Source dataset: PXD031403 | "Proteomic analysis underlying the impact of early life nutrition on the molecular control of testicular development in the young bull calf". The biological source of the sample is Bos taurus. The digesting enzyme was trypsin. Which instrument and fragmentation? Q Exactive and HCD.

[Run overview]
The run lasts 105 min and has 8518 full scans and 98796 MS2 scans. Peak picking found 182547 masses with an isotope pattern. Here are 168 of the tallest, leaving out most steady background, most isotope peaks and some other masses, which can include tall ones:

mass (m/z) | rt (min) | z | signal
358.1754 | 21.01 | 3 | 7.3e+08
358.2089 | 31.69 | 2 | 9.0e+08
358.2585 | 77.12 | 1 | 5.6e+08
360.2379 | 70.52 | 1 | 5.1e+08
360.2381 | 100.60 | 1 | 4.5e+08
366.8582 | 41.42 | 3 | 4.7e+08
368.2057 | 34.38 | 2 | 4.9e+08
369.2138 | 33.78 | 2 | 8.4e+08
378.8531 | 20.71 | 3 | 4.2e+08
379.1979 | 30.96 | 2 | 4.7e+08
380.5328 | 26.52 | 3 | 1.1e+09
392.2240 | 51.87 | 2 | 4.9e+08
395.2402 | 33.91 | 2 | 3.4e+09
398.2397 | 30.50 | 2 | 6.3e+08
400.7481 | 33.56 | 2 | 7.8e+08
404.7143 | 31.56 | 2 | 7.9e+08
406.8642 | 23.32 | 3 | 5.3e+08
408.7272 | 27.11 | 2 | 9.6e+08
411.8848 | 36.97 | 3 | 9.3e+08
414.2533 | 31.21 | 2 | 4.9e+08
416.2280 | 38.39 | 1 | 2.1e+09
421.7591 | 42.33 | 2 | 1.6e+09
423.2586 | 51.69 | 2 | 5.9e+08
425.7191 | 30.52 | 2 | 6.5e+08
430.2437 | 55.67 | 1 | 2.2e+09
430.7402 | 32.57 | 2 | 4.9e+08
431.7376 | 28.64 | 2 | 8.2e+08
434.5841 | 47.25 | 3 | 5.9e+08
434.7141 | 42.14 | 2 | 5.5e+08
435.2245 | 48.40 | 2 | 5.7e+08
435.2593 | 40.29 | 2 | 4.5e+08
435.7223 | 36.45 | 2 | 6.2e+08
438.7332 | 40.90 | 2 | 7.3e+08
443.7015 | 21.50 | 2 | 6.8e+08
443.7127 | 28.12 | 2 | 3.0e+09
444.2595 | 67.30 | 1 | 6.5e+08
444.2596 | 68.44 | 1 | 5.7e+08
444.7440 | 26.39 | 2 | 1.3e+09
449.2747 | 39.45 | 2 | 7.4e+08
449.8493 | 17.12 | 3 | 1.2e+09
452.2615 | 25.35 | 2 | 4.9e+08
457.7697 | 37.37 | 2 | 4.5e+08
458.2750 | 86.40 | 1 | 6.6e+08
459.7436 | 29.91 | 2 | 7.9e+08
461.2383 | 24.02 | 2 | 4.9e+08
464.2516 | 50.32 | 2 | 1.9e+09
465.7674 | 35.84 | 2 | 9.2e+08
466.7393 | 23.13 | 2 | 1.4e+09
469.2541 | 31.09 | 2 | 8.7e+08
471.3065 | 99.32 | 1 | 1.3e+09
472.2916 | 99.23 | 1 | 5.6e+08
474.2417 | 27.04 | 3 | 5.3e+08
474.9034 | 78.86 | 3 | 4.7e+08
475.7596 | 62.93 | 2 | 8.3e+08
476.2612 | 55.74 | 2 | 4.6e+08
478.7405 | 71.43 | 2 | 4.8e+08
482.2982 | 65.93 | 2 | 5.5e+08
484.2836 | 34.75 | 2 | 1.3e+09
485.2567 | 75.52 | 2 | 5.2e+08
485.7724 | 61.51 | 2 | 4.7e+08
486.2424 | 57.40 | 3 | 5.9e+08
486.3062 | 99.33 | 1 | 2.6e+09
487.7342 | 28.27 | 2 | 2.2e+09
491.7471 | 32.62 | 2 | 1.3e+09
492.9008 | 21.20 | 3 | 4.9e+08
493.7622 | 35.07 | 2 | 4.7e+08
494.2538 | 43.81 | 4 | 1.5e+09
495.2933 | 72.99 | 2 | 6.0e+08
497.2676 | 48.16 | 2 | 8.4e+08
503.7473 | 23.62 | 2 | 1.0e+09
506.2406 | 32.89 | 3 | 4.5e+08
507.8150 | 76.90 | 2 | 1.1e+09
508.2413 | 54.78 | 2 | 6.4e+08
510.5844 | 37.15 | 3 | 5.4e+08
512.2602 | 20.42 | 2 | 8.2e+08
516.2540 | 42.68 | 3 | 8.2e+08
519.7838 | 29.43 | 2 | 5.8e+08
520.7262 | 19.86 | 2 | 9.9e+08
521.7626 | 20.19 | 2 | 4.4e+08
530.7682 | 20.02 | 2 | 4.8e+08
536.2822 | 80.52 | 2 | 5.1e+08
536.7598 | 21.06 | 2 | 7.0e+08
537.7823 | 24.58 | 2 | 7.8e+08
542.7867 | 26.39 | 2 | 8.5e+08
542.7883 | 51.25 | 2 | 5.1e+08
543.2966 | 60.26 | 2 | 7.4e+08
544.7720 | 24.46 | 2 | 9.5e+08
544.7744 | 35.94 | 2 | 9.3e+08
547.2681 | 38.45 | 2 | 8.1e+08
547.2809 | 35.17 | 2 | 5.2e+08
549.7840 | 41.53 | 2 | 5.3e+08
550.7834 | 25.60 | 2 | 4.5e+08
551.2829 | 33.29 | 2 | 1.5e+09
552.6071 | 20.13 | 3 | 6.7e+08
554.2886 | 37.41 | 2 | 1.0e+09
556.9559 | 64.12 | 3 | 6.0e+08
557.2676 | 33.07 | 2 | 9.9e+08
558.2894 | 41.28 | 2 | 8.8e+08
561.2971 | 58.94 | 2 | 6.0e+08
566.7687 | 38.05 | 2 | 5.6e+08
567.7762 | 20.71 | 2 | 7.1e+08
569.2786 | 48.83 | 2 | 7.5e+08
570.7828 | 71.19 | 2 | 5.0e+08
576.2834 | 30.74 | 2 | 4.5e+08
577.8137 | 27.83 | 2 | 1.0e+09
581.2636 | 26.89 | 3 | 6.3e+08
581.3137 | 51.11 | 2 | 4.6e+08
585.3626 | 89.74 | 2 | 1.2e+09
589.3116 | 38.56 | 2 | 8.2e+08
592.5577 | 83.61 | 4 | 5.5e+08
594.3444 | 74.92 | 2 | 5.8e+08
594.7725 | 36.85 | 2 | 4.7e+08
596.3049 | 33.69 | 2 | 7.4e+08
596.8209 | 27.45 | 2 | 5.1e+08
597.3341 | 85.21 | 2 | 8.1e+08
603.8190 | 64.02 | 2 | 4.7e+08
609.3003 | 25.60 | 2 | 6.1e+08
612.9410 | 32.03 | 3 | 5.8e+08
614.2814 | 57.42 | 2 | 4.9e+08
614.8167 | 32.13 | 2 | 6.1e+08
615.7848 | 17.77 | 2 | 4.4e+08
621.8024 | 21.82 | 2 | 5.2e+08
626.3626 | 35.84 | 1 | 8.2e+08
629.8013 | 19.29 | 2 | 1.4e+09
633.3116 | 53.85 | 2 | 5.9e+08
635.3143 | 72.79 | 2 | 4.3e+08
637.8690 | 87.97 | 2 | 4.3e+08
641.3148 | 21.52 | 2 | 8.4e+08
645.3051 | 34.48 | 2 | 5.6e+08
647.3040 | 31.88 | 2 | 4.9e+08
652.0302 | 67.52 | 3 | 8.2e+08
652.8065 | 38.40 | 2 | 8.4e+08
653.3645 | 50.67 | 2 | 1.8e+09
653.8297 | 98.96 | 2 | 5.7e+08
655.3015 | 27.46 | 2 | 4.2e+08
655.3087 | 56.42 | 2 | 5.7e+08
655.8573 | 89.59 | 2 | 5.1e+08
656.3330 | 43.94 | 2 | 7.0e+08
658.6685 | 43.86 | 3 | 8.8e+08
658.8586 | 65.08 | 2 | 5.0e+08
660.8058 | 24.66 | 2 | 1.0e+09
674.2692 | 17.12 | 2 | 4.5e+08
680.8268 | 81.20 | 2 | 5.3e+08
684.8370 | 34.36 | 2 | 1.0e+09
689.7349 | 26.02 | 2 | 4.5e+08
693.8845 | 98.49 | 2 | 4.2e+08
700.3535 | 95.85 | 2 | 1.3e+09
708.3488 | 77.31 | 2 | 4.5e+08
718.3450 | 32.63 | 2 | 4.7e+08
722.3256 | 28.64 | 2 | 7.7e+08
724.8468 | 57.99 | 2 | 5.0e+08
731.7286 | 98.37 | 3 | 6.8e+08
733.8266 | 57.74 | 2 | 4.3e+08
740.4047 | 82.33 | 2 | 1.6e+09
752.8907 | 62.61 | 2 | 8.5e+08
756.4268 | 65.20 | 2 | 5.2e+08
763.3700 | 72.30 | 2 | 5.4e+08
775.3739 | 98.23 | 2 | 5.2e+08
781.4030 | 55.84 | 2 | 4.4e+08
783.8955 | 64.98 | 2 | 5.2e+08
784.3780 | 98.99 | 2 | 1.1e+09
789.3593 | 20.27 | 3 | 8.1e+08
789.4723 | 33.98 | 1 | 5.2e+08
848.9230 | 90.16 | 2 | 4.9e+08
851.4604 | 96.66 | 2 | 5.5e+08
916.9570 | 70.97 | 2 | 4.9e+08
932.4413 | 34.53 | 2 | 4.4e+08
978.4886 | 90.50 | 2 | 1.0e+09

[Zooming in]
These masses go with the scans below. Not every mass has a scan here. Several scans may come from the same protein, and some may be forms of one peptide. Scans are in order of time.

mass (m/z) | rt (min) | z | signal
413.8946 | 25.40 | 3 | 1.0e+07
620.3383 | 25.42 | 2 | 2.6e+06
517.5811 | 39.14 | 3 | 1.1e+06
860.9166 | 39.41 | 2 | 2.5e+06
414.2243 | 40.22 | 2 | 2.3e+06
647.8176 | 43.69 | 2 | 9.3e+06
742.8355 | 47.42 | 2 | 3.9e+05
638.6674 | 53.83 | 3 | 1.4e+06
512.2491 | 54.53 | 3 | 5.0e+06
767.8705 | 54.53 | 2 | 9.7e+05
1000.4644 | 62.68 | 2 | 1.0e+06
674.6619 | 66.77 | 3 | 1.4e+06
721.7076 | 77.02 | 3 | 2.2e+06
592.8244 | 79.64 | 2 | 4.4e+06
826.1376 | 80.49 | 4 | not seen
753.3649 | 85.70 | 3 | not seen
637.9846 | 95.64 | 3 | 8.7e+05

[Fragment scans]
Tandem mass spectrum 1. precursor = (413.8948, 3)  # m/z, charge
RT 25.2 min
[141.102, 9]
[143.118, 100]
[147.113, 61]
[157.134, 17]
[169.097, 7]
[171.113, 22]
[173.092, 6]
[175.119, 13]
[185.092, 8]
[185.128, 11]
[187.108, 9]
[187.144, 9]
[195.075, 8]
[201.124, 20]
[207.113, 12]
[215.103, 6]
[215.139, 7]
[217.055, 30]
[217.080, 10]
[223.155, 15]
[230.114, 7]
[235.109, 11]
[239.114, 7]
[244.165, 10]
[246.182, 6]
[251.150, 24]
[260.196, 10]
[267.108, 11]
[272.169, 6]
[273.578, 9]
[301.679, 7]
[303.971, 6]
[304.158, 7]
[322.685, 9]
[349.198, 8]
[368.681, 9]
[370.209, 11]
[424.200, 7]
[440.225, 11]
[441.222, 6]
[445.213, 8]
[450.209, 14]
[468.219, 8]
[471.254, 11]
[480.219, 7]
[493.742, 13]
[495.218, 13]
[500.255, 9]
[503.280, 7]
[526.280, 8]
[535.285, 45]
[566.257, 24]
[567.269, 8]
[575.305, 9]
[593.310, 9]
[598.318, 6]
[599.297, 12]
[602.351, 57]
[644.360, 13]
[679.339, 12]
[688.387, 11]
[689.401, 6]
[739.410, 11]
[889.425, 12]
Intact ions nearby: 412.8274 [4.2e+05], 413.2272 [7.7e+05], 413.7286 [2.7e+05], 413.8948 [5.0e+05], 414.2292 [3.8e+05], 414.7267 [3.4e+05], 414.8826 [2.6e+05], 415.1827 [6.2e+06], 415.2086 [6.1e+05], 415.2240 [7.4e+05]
Putative peptide: GLGATTHPTASVK, 99%
Source protein: Hexokinase-2 (HK2, A0A3Q1LZ02)
Assignments: 143.118 a2; 147.113 y1; 171.113 b2; 230.114 GAT internal; 246.182 y2; 301.679 y6 2+; 370.209 y7 2+; 471.254 y9 2+; 526.280 y11-H2O 2+; 535.285 y11 2+; 602.351 y6; 739.410 y7

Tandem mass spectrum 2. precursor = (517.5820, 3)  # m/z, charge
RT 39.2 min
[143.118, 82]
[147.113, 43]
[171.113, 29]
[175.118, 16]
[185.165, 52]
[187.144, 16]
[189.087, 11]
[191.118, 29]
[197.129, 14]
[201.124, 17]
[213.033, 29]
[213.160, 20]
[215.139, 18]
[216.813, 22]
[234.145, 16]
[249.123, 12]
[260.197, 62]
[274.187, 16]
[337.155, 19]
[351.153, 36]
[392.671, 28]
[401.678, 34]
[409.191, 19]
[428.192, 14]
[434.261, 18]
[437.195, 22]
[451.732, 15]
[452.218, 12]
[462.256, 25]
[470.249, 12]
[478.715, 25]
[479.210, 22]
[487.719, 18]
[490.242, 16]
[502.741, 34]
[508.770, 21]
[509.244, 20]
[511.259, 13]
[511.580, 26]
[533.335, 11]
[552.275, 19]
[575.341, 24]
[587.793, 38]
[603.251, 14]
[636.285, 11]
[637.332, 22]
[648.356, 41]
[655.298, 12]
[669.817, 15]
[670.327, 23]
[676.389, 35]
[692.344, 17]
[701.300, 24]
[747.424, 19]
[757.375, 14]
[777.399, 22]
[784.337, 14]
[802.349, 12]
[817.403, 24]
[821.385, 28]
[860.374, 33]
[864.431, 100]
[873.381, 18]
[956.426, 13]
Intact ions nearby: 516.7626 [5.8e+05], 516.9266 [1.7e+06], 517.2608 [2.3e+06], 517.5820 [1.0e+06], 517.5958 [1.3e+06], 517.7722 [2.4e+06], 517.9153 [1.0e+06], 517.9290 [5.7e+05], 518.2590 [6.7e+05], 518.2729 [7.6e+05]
Putative peptide: QLYESLM(+15.99)EAHASR, 90%
Source protein: Protein MIX23 (MIX23, A4FUI1)
Assignments: 175.118 y1; 409.191 y7 2+; 470.249 y4; 509.244 y9 2+; 511.580 prec-H2O 3+; 636.285 b11-H2O 2+; 655.298 y11 2+; 670.327 y6
Further peaks fit a co-eluting peptide: HRDYETATLSDIK/3 at m/z 516.93, with 147.113 y1; 260.197 y2; 462.256 y4; 575.341 y5; 676.389 y6; 701.300 b5; 747.424 y7; 802.349 b6

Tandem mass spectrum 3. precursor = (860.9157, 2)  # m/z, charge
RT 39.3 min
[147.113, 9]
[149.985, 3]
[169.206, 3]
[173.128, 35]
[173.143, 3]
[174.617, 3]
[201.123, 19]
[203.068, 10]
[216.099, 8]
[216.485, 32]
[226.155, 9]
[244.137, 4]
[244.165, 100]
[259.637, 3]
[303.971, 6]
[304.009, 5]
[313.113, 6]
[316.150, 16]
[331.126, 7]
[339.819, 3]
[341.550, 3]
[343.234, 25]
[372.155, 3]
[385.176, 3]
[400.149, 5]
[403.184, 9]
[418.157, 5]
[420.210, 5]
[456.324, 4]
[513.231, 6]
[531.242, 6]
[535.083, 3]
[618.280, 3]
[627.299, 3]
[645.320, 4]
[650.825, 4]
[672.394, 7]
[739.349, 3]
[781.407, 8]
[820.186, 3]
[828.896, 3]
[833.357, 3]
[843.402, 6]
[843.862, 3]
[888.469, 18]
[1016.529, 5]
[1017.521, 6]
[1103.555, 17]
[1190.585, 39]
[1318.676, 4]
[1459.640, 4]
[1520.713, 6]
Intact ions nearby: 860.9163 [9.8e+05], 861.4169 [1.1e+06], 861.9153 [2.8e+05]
Putative peptide: SIDSQSSQSESEIVPK, 99%
Source protein: HBS1-like protein (HBS1L, Q2KHZ2)
Assignments: 147.113 y1; 173.128 a2; 201.123 b2; 203.068 DS internal; 216.099 SQ internal; 226.155 y2-H2O; 244.165 y2; 313.113 DSQ-H2O internal; 316.150 b3; 331.126 DSQ internal; 343.234 y3; 385.176 b4-H2O; 403.184 b4; 418.157 DSQS internal; 456.324 y4; 513.231 b5-H2O; 531.242 b5; 618.280 b6; 650.825 y12-H2O 2+; 672.394 y6; 833.357 b8; 888.469 y8; 1016.529 y9; 1103.555 y10; 1190.585 y11; 1459.640 b14-H2O; 1520.713 y14

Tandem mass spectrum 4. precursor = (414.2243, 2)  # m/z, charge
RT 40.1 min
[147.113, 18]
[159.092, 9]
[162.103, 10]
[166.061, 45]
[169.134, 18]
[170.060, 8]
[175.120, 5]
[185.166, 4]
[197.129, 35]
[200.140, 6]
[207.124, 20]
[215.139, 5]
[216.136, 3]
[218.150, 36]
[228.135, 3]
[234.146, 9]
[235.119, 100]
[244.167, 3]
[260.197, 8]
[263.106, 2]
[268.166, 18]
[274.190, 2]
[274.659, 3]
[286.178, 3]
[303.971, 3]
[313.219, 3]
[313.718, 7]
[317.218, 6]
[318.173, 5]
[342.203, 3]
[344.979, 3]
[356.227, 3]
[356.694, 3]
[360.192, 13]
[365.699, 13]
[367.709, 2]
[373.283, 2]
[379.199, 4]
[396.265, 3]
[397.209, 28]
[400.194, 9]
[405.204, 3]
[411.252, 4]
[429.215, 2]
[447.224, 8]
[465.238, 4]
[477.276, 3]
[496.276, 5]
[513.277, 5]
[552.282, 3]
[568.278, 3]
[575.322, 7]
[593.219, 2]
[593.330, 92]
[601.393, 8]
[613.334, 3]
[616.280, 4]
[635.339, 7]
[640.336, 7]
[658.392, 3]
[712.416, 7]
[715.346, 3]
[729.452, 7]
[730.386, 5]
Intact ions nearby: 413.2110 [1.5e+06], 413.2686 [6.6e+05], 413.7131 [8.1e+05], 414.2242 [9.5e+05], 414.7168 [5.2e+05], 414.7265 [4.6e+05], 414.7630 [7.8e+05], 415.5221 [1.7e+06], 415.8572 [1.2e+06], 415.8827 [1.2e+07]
Putative peptide: LGEPFHK, 75%
Source protein: a variant or close relative of Plexin-A1 (PLXNA1, E1BFR4), if the peptide is right
Assignments: 147.113 y1; 379.199 b4-H2O; 397.209 b4

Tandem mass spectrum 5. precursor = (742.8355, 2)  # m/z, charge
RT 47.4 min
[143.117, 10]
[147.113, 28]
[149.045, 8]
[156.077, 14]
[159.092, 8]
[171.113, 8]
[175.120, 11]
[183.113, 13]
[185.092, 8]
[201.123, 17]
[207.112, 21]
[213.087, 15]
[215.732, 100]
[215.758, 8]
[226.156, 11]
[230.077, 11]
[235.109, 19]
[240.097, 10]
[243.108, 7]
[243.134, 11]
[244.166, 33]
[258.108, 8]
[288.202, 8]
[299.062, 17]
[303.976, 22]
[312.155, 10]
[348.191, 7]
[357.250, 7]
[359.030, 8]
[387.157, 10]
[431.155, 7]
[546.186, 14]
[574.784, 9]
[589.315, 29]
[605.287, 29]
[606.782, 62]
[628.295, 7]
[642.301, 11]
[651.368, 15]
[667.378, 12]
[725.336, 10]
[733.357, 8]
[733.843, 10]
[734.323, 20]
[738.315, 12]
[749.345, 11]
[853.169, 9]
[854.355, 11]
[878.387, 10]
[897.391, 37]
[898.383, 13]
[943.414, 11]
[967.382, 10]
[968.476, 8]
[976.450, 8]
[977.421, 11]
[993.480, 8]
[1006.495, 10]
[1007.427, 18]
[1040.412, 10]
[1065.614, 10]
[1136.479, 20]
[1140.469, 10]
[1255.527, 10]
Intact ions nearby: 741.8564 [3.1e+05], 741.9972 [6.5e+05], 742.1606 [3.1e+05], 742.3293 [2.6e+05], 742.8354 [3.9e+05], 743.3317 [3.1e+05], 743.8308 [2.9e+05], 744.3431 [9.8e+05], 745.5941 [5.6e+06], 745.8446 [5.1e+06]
Putative peptide: AYLEEEC(+57.02)P(+15.99)GMLR picked at isotope +1, 80% or AYLEEEC(+57.02)PGM(+15.99)LR picked at isotope +1, 15%
These differ only in where the modification sits.
Source protein: Zinc-alpha-2-glycoprotein (AZGP1, Q3ZCH5)
Assignments, assuming the first: 175.120 y1; 207.112 a2; 235.109 b2; 288.202 y2; 348.191 b3; 589.315 y5; 749.345 y6; 878.387 y7; 1007.427 y8; 1136.479 y9

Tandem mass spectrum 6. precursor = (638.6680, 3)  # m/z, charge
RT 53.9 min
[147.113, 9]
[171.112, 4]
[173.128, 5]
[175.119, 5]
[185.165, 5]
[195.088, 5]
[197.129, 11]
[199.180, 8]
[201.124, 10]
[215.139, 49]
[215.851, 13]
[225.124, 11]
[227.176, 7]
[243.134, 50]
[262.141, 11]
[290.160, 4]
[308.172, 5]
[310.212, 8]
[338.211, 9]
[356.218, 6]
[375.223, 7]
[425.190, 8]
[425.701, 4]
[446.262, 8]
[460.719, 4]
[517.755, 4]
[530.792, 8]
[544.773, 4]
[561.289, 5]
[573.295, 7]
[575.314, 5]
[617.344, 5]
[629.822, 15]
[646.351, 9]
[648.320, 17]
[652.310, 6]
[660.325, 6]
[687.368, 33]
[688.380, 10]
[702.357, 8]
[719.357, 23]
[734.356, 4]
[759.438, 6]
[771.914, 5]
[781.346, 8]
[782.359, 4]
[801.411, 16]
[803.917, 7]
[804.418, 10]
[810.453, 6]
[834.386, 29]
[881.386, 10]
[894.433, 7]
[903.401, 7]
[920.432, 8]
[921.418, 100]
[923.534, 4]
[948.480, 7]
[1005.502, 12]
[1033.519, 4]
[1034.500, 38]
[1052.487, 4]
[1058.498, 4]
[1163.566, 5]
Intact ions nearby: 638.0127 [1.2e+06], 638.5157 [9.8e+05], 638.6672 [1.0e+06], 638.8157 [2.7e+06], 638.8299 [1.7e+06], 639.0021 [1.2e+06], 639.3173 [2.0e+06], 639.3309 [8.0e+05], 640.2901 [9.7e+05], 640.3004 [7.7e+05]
Putative peptide: HGLPPAEM(+15.99)AALVEHINAK, 90%
Source protein: Pyridoxal phosphate homeostasis protein (PLPBP, Q3T0G5)
Assignments: 147.113 y1; 195.088 b2; 201.124 y2-NH3; 290.160 b3-H2O; 308.172 b3; 460.719 b9 2+; 702.357 b7; 771.914 y15-CH4SO 2+; 803.917 y15 2+; 804.418 y15 2+ isotope; 810.453 y7; 920.432 b9; 923.534 y8

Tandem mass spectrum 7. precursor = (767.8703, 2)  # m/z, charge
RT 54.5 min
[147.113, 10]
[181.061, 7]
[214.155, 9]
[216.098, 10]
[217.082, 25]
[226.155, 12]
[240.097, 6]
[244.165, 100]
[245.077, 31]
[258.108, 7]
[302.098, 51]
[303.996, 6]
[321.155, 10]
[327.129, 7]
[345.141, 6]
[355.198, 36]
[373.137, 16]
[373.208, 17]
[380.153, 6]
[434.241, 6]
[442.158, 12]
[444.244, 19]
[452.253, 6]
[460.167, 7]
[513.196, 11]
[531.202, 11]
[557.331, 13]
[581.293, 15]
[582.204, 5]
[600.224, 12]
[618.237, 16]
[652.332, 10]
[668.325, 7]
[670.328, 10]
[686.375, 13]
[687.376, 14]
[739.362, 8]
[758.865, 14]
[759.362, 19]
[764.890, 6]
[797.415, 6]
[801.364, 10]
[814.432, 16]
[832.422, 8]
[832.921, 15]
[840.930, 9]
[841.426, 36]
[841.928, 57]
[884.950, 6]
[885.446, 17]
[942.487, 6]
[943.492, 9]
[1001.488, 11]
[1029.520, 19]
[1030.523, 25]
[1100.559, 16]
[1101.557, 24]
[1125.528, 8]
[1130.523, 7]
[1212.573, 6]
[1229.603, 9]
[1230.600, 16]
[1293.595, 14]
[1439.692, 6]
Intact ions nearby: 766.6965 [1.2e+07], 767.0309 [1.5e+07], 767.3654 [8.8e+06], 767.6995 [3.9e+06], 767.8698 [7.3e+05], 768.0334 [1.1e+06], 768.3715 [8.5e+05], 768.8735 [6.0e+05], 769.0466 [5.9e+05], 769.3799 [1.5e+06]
Putative peptide: QLYESLMEAHASR, 90%
Source protein: Protein MIX23 (MIX23, A4FUI1)
Assignments: 214.155 a2; 670.328 y6; 758.865 prec-H2O 2+; 759.362 prec-NH3 2+; 801.364 y7; 1001.488 y9; 1130.523 y10; 1293.595 y11
Further peaks fit a co-eluting peptide: DEGASASPGPSLEASQQELAEPK/3 at m/z 766.70, with 147.113 y1; 244.165 y2; 245.077 b2; 302.098 b3; 373.137 b4; 373.208 y3; 444.244 y4; 460.167 b5; 531.202 b6; 557.331 y5; 618.237 b7; 686.375 y6; 814.432 y7; 942.487 y8; 1029.520 y9; 1100.559 y10; 1229.603 y11

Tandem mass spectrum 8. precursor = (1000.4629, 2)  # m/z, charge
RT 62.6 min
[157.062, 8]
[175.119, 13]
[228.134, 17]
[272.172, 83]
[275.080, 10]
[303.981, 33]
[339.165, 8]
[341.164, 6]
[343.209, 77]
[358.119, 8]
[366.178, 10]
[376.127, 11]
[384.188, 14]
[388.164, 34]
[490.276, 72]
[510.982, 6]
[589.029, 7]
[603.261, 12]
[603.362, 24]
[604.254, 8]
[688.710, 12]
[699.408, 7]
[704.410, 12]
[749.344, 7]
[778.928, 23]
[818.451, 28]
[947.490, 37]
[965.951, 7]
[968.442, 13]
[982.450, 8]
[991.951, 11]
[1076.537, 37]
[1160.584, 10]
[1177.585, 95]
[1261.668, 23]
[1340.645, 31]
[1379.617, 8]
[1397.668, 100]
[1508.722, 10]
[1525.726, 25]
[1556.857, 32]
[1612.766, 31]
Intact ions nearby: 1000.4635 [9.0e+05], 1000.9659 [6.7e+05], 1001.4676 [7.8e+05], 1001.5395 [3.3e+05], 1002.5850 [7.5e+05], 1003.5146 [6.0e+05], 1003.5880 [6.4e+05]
Putative peptide: LNC(+57.02)SQGYTEENTIFAPR, 99%
Source protein: Polysaccharide biosynthesis domain containing 1 (PBDC1, F1MV85)
Assignments: 175.119 y1; 228.134 b2; 272.172 y2; 275.080 NC(+57.02) internal; 343.209 y3; 358.119 C(+57.02)SQ-H2O internal; 376.127 C(+57.02)SQ internal; 388.164 b3; 490.276 y4; 603.261 b5; 603.362 y5; 704.410 y6; 818.451 y7; 947.490 y8; 991.951 prec-NH3 2+; 1076.537 y9; 1177.585 y10; 1340.645 y11; 1397.668 y12; 1525.726 y13; 1612.766 y14

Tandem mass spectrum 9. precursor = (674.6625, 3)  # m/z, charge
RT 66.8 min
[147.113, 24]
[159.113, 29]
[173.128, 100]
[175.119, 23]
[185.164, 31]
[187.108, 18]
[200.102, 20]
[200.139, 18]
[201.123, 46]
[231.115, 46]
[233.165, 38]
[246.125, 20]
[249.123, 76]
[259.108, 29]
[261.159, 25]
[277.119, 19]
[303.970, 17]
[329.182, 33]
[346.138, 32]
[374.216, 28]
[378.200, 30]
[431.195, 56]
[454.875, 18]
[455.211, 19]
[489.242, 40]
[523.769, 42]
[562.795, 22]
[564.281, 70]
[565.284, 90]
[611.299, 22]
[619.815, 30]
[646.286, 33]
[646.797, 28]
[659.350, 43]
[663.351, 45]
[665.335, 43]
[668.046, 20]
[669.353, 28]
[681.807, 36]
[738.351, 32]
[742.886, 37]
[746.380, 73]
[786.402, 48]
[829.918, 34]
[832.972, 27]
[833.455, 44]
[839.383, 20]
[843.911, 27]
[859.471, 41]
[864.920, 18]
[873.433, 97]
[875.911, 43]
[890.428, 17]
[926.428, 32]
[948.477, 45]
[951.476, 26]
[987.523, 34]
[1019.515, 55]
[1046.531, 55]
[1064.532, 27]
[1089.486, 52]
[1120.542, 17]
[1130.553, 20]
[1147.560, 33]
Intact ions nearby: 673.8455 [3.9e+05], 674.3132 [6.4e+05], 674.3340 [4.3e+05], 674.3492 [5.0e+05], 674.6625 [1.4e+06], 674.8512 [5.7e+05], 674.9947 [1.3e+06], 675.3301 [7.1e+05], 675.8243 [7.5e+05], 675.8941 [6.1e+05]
Putative peptide: EFSSSFVNHQLSGIDQAR, 99%
Source protein: HBS1-like protein (HBS1L, Q2KHZ2)
Assignments: 175.119 y1; 249.123 a2; 259.108 b2-H2O; 277.119 b2; 346.138 b3-H2O; 374.216 y3; 489.242 y4; 562.795 y10 2+; 611.299 y11-NH3 2+; 619.815 y11 2+; 659.350 y6; 669.353 y12 2+; 742.886 y13 2+; 746.380 y7; 786.402 y14 2+; 829.918 y15 2+; 859.471 y8; 864.920 y16-NH3 2+; 873.433 y16 2+; 987.523 y9
Further peaks fit a co-eluting peptide: SIQADGLVWGSSK/2 at m/z 674.35, with 147.113 y1; 201.123 b2; 329.182 b3; 378.200 y4; 564.281 y5; 663.351 y6; 833.455 y8; 948.477 y9; 1019.515 y10

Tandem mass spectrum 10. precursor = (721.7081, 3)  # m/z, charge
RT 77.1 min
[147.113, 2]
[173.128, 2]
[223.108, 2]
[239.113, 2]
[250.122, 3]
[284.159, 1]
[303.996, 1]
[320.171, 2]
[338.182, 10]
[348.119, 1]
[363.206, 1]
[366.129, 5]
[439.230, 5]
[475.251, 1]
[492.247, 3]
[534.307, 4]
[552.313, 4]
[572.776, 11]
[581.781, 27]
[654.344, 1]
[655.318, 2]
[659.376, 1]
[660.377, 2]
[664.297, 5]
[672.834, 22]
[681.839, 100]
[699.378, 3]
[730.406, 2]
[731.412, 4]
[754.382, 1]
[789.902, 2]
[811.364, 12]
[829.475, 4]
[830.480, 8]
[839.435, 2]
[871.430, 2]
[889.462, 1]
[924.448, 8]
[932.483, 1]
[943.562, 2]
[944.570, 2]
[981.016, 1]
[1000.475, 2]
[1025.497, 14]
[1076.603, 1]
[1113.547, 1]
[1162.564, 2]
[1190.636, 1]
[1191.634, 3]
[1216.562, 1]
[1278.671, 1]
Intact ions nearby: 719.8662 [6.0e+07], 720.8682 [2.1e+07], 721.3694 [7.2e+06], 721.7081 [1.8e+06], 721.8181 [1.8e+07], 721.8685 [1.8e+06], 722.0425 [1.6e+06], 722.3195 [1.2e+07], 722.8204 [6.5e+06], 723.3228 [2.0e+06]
Putative peptide: TTPSVVAFTADGERLVGM(+15.99)PAK, 90%
Source protein: Stress-70 protein, mitochondrial (HSPA9, Q3ZCH0)
Assignments: 147.113 y1; 223.108 y4-NH3 2+; 654.344 y19 3+; 731.412 y7; 754.382 y14 2+; 789.902 y15 2+; 839.435 y16 2+; 932.483 y18 2+; 981.016 y19 2+

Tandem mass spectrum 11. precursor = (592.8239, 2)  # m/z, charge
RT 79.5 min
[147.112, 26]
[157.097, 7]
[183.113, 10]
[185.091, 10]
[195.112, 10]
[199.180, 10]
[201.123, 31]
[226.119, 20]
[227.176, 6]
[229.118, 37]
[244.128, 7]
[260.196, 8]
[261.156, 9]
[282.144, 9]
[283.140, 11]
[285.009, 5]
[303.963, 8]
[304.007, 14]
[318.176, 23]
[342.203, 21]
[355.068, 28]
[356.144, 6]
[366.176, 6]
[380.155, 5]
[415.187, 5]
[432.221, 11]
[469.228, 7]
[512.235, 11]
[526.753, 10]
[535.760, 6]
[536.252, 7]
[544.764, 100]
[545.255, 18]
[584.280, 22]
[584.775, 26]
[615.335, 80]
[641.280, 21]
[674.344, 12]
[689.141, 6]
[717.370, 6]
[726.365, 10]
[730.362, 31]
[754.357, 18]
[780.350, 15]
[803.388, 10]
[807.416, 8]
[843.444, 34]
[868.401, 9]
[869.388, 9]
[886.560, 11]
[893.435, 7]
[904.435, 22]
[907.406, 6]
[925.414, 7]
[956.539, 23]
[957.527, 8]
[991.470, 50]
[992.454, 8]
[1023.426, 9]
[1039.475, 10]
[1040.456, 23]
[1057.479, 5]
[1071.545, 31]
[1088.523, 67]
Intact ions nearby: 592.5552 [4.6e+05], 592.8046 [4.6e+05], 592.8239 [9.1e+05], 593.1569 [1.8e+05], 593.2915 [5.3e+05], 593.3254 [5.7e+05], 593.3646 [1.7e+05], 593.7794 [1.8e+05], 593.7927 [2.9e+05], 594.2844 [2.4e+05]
Putative peptide: IDILDPEELK, 99%
Source protein: Polysaccharide biosynthesis domain containing 1 (PBDC1, F1MV85)
Assignments: 147.112 y1; 201.123 a2; 229.118 b2; 260.196 y2; 342.203 b3; 356.144 PEE internal; 469.228 PEEL internal; 615.335 y5; 730.362 y6; 843.444 y7; 956.539 y8; 1071.545 y9

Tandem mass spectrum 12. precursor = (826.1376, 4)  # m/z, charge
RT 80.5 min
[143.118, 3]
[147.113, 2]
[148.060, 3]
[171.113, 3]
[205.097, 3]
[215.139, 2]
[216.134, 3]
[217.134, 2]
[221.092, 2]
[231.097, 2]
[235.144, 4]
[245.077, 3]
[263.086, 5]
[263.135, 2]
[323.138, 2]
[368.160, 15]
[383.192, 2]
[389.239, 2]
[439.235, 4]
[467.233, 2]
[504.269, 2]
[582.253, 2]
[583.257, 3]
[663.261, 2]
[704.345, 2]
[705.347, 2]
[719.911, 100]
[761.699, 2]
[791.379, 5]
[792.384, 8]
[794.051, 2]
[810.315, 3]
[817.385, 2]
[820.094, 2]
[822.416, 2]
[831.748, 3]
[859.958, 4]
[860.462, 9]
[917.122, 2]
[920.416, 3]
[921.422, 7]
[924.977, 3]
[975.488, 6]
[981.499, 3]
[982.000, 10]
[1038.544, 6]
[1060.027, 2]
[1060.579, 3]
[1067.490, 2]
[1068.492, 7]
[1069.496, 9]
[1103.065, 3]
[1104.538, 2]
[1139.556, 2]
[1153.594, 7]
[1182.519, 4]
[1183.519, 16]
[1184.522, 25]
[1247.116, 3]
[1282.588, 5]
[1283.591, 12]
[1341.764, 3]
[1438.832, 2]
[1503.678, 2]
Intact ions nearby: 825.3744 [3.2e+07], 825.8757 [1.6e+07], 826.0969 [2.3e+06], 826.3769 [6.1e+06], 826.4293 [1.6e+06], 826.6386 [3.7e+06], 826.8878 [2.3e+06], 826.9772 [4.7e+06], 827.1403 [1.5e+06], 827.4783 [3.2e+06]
Putative peptide: not identified
A peptide near this m/z would explain some peaks: FGYVDFESAEDLEK/2 at m/z 824.87, with 147.113 y1; 205.097 b2; 368.160 b3; 389.239 y3; 504.269 y4; 582.253 b5; 704.345 y6; 791.379 y7; 920.416 y8; 1067.490 y9; 1182.519 y10

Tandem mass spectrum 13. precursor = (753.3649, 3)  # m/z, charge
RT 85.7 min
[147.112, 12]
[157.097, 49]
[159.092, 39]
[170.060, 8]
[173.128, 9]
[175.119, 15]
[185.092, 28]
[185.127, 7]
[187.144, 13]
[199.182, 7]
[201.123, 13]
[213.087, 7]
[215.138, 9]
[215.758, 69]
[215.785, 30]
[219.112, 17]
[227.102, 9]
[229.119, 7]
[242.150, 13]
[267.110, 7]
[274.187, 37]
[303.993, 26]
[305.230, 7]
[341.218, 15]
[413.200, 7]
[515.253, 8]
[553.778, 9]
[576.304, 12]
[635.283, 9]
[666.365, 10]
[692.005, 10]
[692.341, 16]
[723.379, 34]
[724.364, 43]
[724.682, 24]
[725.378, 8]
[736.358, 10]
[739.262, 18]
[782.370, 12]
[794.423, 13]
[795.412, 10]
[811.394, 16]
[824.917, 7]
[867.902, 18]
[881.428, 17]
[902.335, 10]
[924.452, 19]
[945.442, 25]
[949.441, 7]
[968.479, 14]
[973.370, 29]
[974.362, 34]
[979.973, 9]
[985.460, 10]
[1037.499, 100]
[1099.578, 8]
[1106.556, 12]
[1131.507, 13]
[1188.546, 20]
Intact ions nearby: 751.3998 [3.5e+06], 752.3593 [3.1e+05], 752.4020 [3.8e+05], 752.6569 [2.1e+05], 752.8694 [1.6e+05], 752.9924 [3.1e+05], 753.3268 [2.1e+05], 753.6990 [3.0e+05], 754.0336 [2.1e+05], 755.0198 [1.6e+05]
Putative peptide: SPPELGERPDELGFVMDDVR, 90%
Source protein: Plexin-A1 (PLXNA1, E1BFR4)
Assignments: 157.097 a2; 175.119 y1; 185.092 b2; 274.187 y2; 635.283 y5; 692.005 y18 3+; 692.341 y18 3+ isotope; 867.902 y15 2+; 881.428 y7; 924.452 y16 2+; 979.973 y17-H2O 2+; 1037.499 y18 2+

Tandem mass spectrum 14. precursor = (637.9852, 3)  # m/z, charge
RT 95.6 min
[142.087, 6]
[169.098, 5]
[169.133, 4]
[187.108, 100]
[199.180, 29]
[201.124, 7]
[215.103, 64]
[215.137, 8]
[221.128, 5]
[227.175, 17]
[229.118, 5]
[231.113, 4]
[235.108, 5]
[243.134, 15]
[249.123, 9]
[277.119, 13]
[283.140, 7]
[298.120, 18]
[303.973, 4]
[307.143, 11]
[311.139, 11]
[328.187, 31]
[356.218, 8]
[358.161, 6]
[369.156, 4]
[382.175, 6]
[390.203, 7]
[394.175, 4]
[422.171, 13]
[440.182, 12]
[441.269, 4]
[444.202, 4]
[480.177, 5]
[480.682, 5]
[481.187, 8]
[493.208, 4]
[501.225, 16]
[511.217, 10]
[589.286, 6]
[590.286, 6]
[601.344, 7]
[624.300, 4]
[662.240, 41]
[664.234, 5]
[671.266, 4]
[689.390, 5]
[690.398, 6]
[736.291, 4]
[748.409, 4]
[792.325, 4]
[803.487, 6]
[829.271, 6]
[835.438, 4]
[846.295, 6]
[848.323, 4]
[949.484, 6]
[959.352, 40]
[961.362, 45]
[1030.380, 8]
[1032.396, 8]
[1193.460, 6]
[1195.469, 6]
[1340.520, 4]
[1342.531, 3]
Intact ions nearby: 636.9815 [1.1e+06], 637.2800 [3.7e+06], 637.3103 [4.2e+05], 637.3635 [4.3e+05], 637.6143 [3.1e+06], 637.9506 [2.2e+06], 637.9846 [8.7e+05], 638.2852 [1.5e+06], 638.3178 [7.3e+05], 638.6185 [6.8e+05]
Putative peptide: LMNDFSAALNSFQAVQR, 90%
Source protein: Syntaxin-12 (STX12, A7MAZ2)
Assignments: 601.344 y5; 748.409 y6; 835.438 y7; 949.484 y8

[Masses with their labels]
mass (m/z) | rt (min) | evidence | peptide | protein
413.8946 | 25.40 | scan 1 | GLGATTHPTASVK | HK2
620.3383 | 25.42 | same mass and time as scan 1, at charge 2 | GLGATTHPTASVK | HK2
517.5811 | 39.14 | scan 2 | QLYESLM(+15.99)EAHASR | MIX23
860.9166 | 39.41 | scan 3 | SIDSQSSQSESEIVPK | HBS1L
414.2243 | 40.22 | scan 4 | LGEPFHK (uncertain) | a variant or close relative of PLXNA1, if the peptide is right
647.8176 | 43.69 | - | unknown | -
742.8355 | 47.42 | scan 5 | AYLEEEC(+57.02)P(+15.99)GMLR picked at isotope +1 (site uncertain) | AZGP1
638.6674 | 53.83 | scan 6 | HGLPPAEM(+15.99)AALVEHINAK | PLPBP
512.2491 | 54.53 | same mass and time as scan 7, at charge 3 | QLYESLMEAHASR | MIX23
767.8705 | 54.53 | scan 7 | QLYESLMEAHASR | MIX23
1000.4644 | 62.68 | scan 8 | LNC(+57.02)SQGYTEENTIFAPR | PBDC1
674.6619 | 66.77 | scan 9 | EFSSSFVNHQLSGIDQAR | HBS1L
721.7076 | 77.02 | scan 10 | TTPSVVAFTADGERLVGM(+15.99)PAK | HSPA9
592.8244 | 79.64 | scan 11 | IDILDPEELK | PBDC1
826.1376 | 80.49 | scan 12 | unknown | -
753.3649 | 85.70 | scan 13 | SPPELGERPDELGFVMDDVR | PLXNA1
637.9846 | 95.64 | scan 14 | LMNDFSAALNSFQAVQR | STX12

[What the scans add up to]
- Scans 3 and 9: 2 peptides of HBS1-like protein (HBS1L, Q2KHZ2). These scans cover residues 64-81 and 147-162 of its 686 residues.
- Scans 8 and 11: 2 peptides of Polysaccharide biosynthesis domain containing 1 (PBDC1, F1MV85). These scans cover residues 84-93 and 123-139 of its 219 residues.